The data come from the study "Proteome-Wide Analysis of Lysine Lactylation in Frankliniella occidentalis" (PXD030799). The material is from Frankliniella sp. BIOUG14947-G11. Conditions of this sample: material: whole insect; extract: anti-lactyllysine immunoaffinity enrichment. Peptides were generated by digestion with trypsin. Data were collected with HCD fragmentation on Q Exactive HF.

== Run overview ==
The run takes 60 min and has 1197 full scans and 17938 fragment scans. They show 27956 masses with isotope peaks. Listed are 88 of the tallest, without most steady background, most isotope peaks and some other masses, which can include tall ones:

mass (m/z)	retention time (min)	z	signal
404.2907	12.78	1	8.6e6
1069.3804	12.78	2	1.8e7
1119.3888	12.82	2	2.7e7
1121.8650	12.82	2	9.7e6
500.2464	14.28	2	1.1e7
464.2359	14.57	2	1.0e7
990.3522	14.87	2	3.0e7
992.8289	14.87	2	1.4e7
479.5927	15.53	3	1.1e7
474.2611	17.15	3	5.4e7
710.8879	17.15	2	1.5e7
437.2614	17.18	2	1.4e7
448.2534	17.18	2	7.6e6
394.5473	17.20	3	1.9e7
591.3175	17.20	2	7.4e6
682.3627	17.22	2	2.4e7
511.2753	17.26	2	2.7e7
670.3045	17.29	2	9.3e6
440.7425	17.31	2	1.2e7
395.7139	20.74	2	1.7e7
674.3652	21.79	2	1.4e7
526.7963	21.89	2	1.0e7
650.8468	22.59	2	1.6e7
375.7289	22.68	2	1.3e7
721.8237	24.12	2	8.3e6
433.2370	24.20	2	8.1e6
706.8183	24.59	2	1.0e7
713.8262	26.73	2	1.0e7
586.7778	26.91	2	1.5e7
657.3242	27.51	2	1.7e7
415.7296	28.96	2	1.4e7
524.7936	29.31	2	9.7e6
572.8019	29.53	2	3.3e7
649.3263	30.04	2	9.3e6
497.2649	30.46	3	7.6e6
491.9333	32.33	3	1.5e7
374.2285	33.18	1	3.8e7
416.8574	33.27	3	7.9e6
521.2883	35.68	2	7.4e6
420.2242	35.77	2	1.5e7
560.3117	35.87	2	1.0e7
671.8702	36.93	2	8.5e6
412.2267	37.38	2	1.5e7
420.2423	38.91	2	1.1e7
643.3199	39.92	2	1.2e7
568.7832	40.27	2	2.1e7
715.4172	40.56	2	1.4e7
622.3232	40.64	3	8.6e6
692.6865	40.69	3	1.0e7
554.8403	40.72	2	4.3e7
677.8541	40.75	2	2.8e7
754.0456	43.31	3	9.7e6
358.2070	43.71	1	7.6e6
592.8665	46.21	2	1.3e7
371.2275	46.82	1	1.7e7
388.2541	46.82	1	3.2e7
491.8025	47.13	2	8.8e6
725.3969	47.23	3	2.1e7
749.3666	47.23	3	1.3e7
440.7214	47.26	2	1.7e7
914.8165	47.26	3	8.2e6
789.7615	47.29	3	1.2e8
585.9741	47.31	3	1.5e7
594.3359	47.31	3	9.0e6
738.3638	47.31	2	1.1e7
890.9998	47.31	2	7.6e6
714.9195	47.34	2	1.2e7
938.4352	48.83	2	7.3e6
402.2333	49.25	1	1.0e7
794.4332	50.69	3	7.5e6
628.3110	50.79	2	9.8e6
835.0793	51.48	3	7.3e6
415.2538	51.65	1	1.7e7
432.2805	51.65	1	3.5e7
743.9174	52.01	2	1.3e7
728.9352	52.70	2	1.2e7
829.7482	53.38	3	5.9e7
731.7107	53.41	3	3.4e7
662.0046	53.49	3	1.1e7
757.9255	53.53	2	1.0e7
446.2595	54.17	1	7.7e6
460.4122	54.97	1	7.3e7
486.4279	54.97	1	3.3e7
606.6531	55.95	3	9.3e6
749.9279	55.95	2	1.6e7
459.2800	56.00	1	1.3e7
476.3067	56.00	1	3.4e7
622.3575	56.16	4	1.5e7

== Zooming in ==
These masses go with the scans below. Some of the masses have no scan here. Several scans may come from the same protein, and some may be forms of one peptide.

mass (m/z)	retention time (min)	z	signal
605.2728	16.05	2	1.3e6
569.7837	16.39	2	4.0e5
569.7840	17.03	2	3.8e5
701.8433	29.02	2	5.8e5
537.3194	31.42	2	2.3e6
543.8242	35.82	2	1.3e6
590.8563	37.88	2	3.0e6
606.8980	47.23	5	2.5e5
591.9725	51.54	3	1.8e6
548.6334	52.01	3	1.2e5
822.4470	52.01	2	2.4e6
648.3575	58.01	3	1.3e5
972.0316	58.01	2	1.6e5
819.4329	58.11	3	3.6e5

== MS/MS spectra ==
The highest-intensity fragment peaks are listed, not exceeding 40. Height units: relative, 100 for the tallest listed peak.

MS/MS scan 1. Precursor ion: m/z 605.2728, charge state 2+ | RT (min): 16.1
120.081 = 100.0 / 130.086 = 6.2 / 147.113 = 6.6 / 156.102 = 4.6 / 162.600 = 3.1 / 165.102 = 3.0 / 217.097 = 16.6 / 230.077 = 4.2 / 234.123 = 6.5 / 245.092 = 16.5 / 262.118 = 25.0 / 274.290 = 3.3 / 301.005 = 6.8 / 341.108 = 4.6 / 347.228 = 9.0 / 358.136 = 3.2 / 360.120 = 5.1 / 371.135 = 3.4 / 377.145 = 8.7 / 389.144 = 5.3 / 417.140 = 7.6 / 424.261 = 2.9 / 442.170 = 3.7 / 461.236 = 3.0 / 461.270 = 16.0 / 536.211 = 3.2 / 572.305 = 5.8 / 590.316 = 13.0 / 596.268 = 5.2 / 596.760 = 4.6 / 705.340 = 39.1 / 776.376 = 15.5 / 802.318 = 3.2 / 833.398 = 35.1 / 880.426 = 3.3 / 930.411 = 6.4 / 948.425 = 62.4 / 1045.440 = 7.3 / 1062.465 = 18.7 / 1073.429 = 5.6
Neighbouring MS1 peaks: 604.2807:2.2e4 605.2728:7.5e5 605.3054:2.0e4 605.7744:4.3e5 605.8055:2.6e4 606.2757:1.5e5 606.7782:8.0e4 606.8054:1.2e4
Fragment assignments:
* 120.081 = imm. F
* 130.086 = y(1)-NH3
* 147.113 = y(1)
* 230.077 = int(ND)
* 234.123 = a(2)
* 245.092 = b(2)-NH3
* 262.118 = b(2)
* 347.228 = y(2)
* 358.136 = int(NDGA)
* 360.120 = b(3)-NH3
* 377.145 = b(3)
* 417.140 = b(4)-NH3
* 461.270 = y(3)
* 572.305 = y(4)-H2O
* 590.316 = y(4)
* 596.268 = precursor-H2O^2+
* 596.760 = precursor-NH3^2+
* 705.340 = y(5)
* 776.376 = y(6)
* 833.398 = y(7)
* 930.411 = y(8)-H2O
* 948.425 = y(8)
* 1062.465 = y(9)
Ranked matches:
1. FNDGADENK(lac)K [high]
Source protein: ATP synthase subunit alpha (LOC113206634, A0A482JNV8, Frankliniella occidentalis)

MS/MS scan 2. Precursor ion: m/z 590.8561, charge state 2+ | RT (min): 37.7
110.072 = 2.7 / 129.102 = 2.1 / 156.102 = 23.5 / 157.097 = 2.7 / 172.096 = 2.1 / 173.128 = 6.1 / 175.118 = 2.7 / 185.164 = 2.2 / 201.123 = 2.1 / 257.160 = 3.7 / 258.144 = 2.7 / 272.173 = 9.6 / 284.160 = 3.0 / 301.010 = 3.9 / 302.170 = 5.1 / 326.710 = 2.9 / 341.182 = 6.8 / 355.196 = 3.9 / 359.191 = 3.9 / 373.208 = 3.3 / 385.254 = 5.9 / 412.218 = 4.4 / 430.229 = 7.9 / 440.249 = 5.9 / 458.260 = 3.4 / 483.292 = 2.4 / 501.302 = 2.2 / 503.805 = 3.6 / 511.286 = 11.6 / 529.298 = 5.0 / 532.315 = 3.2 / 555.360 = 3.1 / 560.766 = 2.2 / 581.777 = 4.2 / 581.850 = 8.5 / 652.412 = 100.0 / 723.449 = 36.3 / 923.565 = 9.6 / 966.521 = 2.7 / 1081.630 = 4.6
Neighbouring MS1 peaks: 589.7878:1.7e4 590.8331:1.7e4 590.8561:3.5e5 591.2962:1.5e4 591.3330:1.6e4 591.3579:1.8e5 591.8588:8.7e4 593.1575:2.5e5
Fragment assignments:
* 129.102 = a(2)
* 157.097 = b(2)
* 175.118 = y(1)
* 258.144 = b(3)
* 272.173 = y(2)
* 284.160 = int(TK(lac)-H2O)
* 302.170 = int(TK(lac))
* 326.710 = y(6)^2+
* 341.182 = int(GTK(lac)-H2O)
* 355.196 = int(TK(lac)A-H2O)
* 359.191 = int(GTK(lac))
* 373.208 = int(TK(lac)A)
* 385.254 = y(3)
* 430.229 = int(GTK(lac)A)
* 440.249 = b(4)-H2O
* 458.260 = b(4)
* 501.302 = a(5)
* 511.286 = b(5)-H2O
* 529.298 = b(5)
* 532.315 = y(10)-H2O^2+
* 555.360 = y(5)
* 581.850 = precursor-H2O^2+
* 652.412 = y(6)
* 723.449 = y(7)
* 923.565 = y(8)
* 1081.630 = y(10)
Ranked matches:
1. VGTK(lac)APGIIPR [high]
Source protein: ATP synthase subunit alpha (LOC113206634, A0A482JNV8, Frankliniella occidentalis)

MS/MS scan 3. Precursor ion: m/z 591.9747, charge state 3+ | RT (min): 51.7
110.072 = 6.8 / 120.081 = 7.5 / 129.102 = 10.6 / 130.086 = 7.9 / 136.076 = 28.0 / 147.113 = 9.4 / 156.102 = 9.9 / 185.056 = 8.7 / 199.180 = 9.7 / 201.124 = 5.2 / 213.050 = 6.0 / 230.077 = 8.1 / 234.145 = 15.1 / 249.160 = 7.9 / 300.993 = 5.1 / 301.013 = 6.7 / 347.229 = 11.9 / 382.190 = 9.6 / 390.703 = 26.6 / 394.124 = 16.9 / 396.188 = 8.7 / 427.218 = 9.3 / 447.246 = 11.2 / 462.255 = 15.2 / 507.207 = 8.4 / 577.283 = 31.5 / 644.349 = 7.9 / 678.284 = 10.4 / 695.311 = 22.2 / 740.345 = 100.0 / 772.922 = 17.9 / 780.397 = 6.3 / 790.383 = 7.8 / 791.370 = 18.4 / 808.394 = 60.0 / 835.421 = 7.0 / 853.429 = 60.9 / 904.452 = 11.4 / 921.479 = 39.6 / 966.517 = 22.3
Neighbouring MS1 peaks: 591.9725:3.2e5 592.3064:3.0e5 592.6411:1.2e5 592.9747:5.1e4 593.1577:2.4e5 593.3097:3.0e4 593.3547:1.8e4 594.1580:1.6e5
Fragment assignments:
* 110.072 = imm. H
* 129.102 = y(1)-H2O
* 130.086 = y(1)-NH3
* 136.076 = imm. Y
* 147.113 = y(1)
* 201.124 = int(LS)
* 213.050 = b(2)-NH3
* 230.077 = b(2)
* 234.145 = y(2)
* 347.229 = y(3)
* 394.124 = int(YDD)
* 396.188 = b(7)-NH3^2+
* 427.218 = y(7)^2+
* 462.255 = y(4)
* 507.207 = int(IYDD)
* 577.283 = y(5)
* 644.349 = y(11)^2+
* 678.284 = b(6)-NH3
* 695.311 = b(6)
* 740.345 = y(6)
* 772.922 = y(13)^2+
* 780.397 = a(7)
* 790.383 = b(7)-H2O
* 791.370 = b(7)-NH3
* 808.394 = b(7)
* 835.421 = y(7)-H2O
* 853.429 = y(7)
* 904.452 = b(8)-NH3
* 921.479 = b(8)
* 966.517 = y(8)
Ranked matches:
1. DNGK(lac)HALIIYDDLSK [high]
Source protein: ATP synthase subunit alpha (LOC113206634, A0A482JNV8, Frankliniella occidentalis)

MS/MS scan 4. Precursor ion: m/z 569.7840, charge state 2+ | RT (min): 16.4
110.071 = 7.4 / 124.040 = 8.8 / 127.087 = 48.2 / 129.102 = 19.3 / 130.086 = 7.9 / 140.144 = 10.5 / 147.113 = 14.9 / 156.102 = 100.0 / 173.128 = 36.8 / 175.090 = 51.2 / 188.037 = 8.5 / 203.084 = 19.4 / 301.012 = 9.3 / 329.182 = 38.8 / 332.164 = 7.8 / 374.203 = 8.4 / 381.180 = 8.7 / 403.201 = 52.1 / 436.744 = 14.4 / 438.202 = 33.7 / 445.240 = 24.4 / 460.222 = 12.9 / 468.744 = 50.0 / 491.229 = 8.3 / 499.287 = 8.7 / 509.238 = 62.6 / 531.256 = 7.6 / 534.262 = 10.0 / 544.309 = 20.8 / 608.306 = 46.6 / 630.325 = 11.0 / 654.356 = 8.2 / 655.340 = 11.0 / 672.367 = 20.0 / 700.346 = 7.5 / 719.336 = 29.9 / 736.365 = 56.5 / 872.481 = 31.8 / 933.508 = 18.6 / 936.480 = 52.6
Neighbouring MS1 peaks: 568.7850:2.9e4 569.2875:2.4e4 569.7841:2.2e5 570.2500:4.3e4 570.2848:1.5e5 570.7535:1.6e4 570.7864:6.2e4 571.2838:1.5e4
Fragment assignments:
* 129.102 = y(1)-H2O
* 130.086 = y(1)-NH3
* 147.113 = y(1)
* 175.090 = a(2)
* 203.084 = b(2)
* 329.182 = int(K(lac)Q)
* 332.164 = int(MK(lac))
* 374.203 = y(4)-CH4SO
* 381.180 = y(3)
* 403.201 = b(3)
* 436.744 = y(8)-CH4SO^2+
* 438.202 = y(4)
* 445.240 = y(5)-CH4SO
* 460.222 = int(MK(lac)Q)
* 468.744 = y(8)^2+
* 491.229 = y(5)-H2O
* 499.287 = int(K(lac)QVA)
* 509.238 = y(5)
* 531.256 = b(4)
* 534.262 = y(9)^2+
* 544.309 = y(6)-CH4SO
* 608.306 = y(6)
* 630.325 = b(5)
* 672.367 = y(7)-CH4SO
* 719.336 = y(7)-NH3
* 736.365 = y(7)
* 872.481 = y(8)-CH4SO
* 936.480 = y(8)
Ranked matches:
1. AMK(lac)QVAGSM(ox)K [high]
Source protein: ATP synthase subunit alpha (LOC113206634, A0A482JNV8, Frankliniella occidentalis)

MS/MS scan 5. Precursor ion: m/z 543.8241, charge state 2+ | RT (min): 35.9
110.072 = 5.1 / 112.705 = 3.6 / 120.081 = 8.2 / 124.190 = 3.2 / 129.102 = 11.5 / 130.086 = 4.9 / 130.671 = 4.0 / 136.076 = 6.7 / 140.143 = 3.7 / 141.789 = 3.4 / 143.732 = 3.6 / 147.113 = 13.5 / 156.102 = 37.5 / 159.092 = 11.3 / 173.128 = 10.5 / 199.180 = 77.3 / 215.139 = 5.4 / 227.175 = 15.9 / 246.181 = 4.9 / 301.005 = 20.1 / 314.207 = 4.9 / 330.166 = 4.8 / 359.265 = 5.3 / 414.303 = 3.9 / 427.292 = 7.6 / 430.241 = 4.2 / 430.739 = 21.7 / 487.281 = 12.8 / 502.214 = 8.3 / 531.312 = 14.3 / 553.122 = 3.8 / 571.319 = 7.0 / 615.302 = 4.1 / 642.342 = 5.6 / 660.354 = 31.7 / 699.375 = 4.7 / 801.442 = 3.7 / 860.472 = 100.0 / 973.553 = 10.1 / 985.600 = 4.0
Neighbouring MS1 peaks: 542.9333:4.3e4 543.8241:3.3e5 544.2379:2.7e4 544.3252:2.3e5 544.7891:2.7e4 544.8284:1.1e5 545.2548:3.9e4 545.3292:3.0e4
Fragment assignments:
* 129.102 = y(1)-H2O
* 130.086 = y(1)-NH3
* 147.113 = y(1)
* 199.180 = a(2)
* 227.175 = b(2)
* 246.181 = y(2)
* 314.207 = int(IK(lac))
* 330.166 = int(K(lac)E)
* 359.265 = y(3)
* 427.292 = b(3)
* 430.739 = y(7)^2+
* 487.281 = y(8)^2+
* 502.214 = int(K(lac)EGD)
* 531.312 = y(5)
* 642.342 = y(6)-H2O
* 660.354 = y(6)
* 860.472 = y(7)
* 973.553 = y(8)
Ranked matches:
1. LIK(lac)EGDIVK [high]
Source protein: ATP synthase subunit alpha (LOC113206634, A0A482JNV8, Frankliniella occidentalis)

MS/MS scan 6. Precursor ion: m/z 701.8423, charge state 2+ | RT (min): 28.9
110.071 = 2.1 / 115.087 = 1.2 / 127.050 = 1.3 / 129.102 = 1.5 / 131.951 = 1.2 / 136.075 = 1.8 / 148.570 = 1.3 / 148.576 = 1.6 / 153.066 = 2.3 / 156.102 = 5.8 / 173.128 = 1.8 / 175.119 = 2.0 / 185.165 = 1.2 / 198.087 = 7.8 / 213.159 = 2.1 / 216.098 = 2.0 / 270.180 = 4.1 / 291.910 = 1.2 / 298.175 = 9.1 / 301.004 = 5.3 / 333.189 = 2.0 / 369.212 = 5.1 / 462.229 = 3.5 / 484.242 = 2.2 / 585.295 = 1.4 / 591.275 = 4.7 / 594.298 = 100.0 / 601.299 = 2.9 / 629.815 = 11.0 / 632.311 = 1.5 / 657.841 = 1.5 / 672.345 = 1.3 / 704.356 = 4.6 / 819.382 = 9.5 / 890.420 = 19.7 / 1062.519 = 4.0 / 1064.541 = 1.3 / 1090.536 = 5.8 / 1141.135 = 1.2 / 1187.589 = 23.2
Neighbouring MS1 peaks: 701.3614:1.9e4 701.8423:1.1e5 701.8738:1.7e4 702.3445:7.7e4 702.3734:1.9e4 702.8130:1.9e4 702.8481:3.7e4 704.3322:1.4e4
Fragment assignments:
* 127.050 = b(2)-H2O
* 175.119 = y(1)
* 198.087 = b(3)-H2O
* 216.098 = b(3)
* 270.180 = int(PK(lac)-CO)
* 298.175 = int(PK(lac))
* 333.189 = y(3)
* 369.212 = int(APK(lac))
* 462.229 = y(4)
* 484.242 = int(PK(lac)AD)
* 585.295 = y(10)-H2O^2+
* 591.275 = y(5)
* 594.298 = y(10)^2+
* 629.815 = y(11)^2+
* 704.356 = y(6)
* 819.382 = y(7)
* 890.420 = y(8)
* 1090.536 = y(9)
* 1187.589 = y(10)
Ranked matches:
1. GSAPK(lac)ADLEETGR [high]
Source protein: ATP synthase subunit alpha (LOC113206634, A0A482JNV8, Frankliniella occidentalis)

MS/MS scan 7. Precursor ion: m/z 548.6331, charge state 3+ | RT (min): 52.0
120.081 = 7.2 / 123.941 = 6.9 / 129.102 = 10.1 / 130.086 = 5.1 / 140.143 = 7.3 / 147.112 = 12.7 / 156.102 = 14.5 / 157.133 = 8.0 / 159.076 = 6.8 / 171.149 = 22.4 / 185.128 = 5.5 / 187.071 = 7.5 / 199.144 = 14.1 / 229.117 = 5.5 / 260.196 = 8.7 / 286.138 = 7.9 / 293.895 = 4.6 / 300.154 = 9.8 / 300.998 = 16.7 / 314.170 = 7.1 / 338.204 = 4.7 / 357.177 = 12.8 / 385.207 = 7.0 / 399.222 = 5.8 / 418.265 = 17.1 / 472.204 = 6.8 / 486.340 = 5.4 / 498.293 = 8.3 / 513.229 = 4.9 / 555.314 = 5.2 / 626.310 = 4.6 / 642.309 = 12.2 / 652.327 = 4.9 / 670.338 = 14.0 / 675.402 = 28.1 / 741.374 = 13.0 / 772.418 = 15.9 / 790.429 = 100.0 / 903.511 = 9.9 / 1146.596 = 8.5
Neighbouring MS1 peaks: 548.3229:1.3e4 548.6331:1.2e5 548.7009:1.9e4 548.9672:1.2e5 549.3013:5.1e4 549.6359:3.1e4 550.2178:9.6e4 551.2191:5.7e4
Fragment assignments:
* 129.102 = y(1)-H2O
* 130.086 = y(1)-NH3
* 147.112 = y(1)
* 157.133 = int(AL-CO)
* 159.076 = int(GT)
* 171.149 = a(2)
* 185.128 = int(AL)
* 187.071 = int(DA)
* 199.144 = b(2)
* 229.117 = int(ID)
* 260.196 = y(2)
* 286.138 = int(VDA)
* 300.154 = int(DAL)
* 314.170 = b(3)
* 338.204 = y(6)^2+
* 357.177 = int(DALG)
* 385.207 = b(4)
* 399.222 = int(VDAL)
* 418.265 = y(4)
* 498.293 = b(5)
* 555.314 = b(6)
* 652.327 = b(7)-H2O
* 670.338 = b(7)
* 675.402 = y(6)
* 741.374 = b(8)
* 772.418 = y(7)-H2O
* 790.429 = y(7)
* 903.511 = y(8)
* 1146.596 = y(11)
Ranked matches:
1. VVDALGDAIDGK(lac)GTIK [high]
Source protein: ATP synthase subunit alpha (LOC113206634, A0A482JNV8, Frankliniella occidentalis)

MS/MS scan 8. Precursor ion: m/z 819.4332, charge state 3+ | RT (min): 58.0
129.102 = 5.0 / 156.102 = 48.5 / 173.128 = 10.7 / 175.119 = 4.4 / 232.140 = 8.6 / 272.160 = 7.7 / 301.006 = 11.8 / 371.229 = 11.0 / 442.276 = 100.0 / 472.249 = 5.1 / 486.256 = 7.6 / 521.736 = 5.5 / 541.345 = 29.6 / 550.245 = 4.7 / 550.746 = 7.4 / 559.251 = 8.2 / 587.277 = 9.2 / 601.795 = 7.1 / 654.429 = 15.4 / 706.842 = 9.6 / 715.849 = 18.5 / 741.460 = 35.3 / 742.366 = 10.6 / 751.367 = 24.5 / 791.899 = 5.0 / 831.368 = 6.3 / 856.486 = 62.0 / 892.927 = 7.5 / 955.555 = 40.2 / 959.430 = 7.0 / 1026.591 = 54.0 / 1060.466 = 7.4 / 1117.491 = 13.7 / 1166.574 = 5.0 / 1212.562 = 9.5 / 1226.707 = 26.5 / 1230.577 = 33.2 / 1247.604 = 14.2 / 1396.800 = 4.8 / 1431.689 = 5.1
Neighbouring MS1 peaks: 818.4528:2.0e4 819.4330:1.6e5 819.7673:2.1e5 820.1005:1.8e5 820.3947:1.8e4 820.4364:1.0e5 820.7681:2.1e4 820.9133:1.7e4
Fragment assignments:
* 175.119 = y(1)
* 232.140 = y(2)
* 272.160 = int(K(lac)A)
* 371.229 = int(GIK(lac))
* 442.276 = y(4)
* 472.249 = b(4)
* 486.256 = int(K(lac)AVD)
* 521.736 = b(9)-H2O^2+
* 541.345 = y(5)
* 550.245 = b(10)-H2O^2+
* 559.251 = b(10)^2+
* 587.277 = b(5)
* 654.429 = y(6)
* 706.842 = b(12)-H2O^2+
* 715.849 = b(12)^2+
* 741.460 = y(7)
* 742.366 = b(13)-H2O^2+
* 751.367 = b(13)^2+
* 791.899 = b(14)-H2O^2+
* 831.368 = b(7)
* 856.486 = y(8)
* 892.927 = b(16)-H2O^2+
* 955.555 = y(9)
* 959.430 = b(8)
* 1026.591 = y(10)
* 1060.466 = b(9)
* 1117.491 = b(10)
* 1166.574 = b(11)-CH4SO
* 1212.562 = b(11)-H2O
* 1226.707 = y(11)
* 1230.577 = b(11)
* 1396.800 = y(13)
Ranked matches:
1. ESVRDPM(ox)QTGIK(lac)AVDSLVPIGR [high]
Source protein: ATP synthase subunit alpha (LOC113206634, A0A482JNV8, Frankliniella occidentalis)

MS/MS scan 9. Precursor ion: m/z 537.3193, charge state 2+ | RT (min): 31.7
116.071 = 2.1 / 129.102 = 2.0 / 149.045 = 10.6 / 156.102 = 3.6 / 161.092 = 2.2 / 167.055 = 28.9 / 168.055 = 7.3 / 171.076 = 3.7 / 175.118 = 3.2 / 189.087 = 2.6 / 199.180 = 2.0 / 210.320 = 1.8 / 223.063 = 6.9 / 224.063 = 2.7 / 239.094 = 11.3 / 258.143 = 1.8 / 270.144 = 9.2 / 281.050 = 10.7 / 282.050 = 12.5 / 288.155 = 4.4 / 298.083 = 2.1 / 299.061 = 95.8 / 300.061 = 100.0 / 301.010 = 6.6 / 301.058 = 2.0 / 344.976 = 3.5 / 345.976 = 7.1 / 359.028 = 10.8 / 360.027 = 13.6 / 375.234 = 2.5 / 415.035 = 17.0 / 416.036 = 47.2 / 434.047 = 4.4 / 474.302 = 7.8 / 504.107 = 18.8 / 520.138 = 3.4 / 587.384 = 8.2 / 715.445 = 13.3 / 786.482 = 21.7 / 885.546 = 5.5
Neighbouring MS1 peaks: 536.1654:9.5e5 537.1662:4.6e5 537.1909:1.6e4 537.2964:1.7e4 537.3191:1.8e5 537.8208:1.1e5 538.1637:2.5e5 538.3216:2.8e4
Fragment assignments:
* 161.092 = a(2)
* 171.076 = b(2)-H2O
* 175.118 = y(1)
* 189.087 = b(2)
* 270.144 = b(3)-H2O
* 288.155 = b(3)
* 375.234 = y(2)
* 474.302 = y(3)
* 587.384 = y(4)
* 715.445 = y(5)
* 786.482 = y(6)
* 885.546 = y(7)
Ranked matches:
1. STVAQIVK(lac)R [high]
Source protein: ATP synthase subunit alpha (LOC113206634, A0A482JNV8, Frankliniella occidentalis)

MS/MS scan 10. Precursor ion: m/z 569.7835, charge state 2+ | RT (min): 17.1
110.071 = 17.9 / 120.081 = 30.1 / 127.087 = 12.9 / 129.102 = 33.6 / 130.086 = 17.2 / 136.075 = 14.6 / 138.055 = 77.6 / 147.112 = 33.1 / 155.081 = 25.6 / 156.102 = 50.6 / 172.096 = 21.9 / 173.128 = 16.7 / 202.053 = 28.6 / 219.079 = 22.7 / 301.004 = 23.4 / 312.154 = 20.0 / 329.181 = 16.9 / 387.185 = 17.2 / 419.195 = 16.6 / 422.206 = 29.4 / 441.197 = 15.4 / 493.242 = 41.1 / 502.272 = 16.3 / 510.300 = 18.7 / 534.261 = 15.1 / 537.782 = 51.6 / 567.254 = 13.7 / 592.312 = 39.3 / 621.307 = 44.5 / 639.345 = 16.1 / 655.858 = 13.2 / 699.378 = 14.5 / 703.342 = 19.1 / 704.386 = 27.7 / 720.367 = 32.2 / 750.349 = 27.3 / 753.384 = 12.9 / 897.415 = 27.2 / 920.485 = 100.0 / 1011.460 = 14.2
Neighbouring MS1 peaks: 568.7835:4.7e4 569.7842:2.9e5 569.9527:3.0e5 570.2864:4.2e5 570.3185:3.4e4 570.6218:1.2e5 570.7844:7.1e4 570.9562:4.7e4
Fragment assignments:
* 129.102 = y(1)-H2O
* 130.086 = y(1)-NH3
* 147.112 = y(1)
* 155.081 = b(2)-CH4SO
* 219.079 = b(2)
* 419.195 = b(3)
* 422.206 = y(4)
* 493.242 = y(5)
* 534.261 = y(9)^2+
* 537.782 = precursor-CH4SO^2+
* 592.312 = y(6)
* 703.342 = y(7)-NH3
* 720.367 = y(7)
* 920.485 = y(8)
Ranked matches:
1. AM(ox)K(lac)QVAGSMK [high]
Source protein: ATP synthase subunit alpha (LOC113206634, A0A482JNV8, Frankliniella occidentalis)

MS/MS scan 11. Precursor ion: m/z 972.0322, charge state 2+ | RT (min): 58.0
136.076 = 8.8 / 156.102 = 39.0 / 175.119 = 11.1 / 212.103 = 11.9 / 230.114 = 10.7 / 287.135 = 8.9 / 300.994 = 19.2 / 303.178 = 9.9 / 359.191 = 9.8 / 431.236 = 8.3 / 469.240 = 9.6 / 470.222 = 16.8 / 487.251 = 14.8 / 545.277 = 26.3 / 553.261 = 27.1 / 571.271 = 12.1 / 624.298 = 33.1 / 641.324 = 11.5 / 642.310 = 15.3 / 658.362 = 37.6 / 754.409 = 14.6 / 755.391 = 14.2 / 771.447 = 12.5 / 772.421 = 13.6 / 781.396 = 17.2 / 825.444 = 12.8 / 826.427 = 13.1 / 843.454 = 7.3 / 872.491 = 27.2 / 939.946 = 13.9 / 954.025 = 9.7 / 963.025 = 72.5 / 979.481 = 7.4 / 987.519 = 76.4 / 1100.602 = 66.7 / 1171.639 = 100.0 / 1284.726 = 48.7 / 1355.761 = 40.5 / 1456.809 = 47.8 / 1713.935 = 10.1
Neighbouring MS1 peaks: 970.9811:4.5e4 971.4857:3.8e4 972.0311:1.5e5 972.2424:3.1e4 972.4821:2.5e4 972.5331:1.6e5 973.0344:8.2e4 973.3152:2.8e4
Fragment assignments:
* 175.119 = y(1)
* 212.103 = b(2)-H2O
* 230.114 = b(2)
* 287.135 = b(3)
* 303.178 = y(2)
* 359.191 = int(TGK(lac))
* 431.236 = y(3)
* 469.240 = b(4)-H2O
* 470.222 = b(4)-NH3
* 487.251 = b(4)
* 545.277 = y(4)
* 571.271 = b(5)-NH3
* 641.324 = b(6)-H2O
* 642.310 = b(6)-NH3
* 658.362 = y(5)
* 754.409 = b(7)-H2O
* 755.391 = b(7)-NH3
* 771.447 = y(6)
* 772.421 = b(7)
* 825.444 = b(8)-H2O
* 826.427 = b(8)-NH3
* 843.454 = b(8)
* 872.491 = y(7)
* 963.025 = precursor-H2O^2+
* 987.519 = y(8)
* 1100.602 = y(9)
* 1171.639 = y(10)
* 1284.726 = y(11)
* 1355.761 = y(12)
* 1456.809 = y(13)
* 1713.935 = y(15)
Ranked matches:
1. QTGK(lac)TALAIDTIINQQR [high]
Source protein: ATP synthase subunit alpha (LOC113206634, A0A482JNV8, Frankliniella occidentalis)

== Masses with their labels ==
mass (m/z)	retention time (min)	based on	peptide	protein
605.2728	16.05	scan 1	FNDGADENK(lac)K	ATP synthase subunit alpha (A0A482JNV8)
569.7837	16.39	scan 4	AMK(lac)QVAGSM(ox)K	ATP synthase subunit alpha (A0A482JNV8)
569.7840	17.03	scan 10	AM(ox)K(lac)QVAGSMK	ATP synthase subunit alpha (A0A482JNV8)
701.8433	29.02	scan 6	GSAPK(lac)ADLEETGR	ATP synthase subunit alpha (A0A482JNV8)
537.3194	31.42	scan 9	STVAQIVK(lac)R	ATP synthase subunit alpha (A0A482JNV8)
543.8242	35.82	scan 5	LIK(lac)EGDIVK	ATP synthase subunit alpha (A0A482JNV8)
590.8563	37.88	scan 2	VGTK(lac)APGIIPR	ATP synthase subunit alpha (A0A482JNV8)
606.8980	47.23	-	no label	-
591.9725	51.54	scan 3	DNGK(lac)HALIIYDDLSK	ATP synthase subunit alpha (A0A482JNV8)
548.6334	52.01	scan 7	VVDALGDAIDGK(lac)GTIK	ATP synthase subunit alpha (A0A482JNV8)
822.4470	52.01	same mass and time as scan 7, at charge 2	VVDALGDAIDGK(lac)GTIK	ATP synthase subunit alpha (A0A482JNV8)
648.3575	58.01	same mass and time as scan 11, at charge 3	QTGK(lac)TALAIDTIINQQR	ATP synthase subunit alpha (A0A482JNV8)
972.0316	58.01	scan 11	QTGK(lac)TALAIDTIINQQR	ATP synthase subunit alpha (A0A482JNV8)
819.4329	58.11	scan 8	ESVRDPM(ox)QTGIK(lac)AVDSLVPIGR	ATP synthase subunit alpha (A0A482JNV8)

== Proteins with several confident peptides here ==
- Scans 1, 2, 3, 4, 5, 6, 7, 8, 9, 10 and 11: 10 peptides of ATP synthase subunit alpha (LOC113206634, A0A482JNV8, Frankliniella occidentalis). These scans cover residues 59-71, 122-130, 148-163, 170-202, 213-239, 252-260, 300-314 and 423-432 of its 554 residues.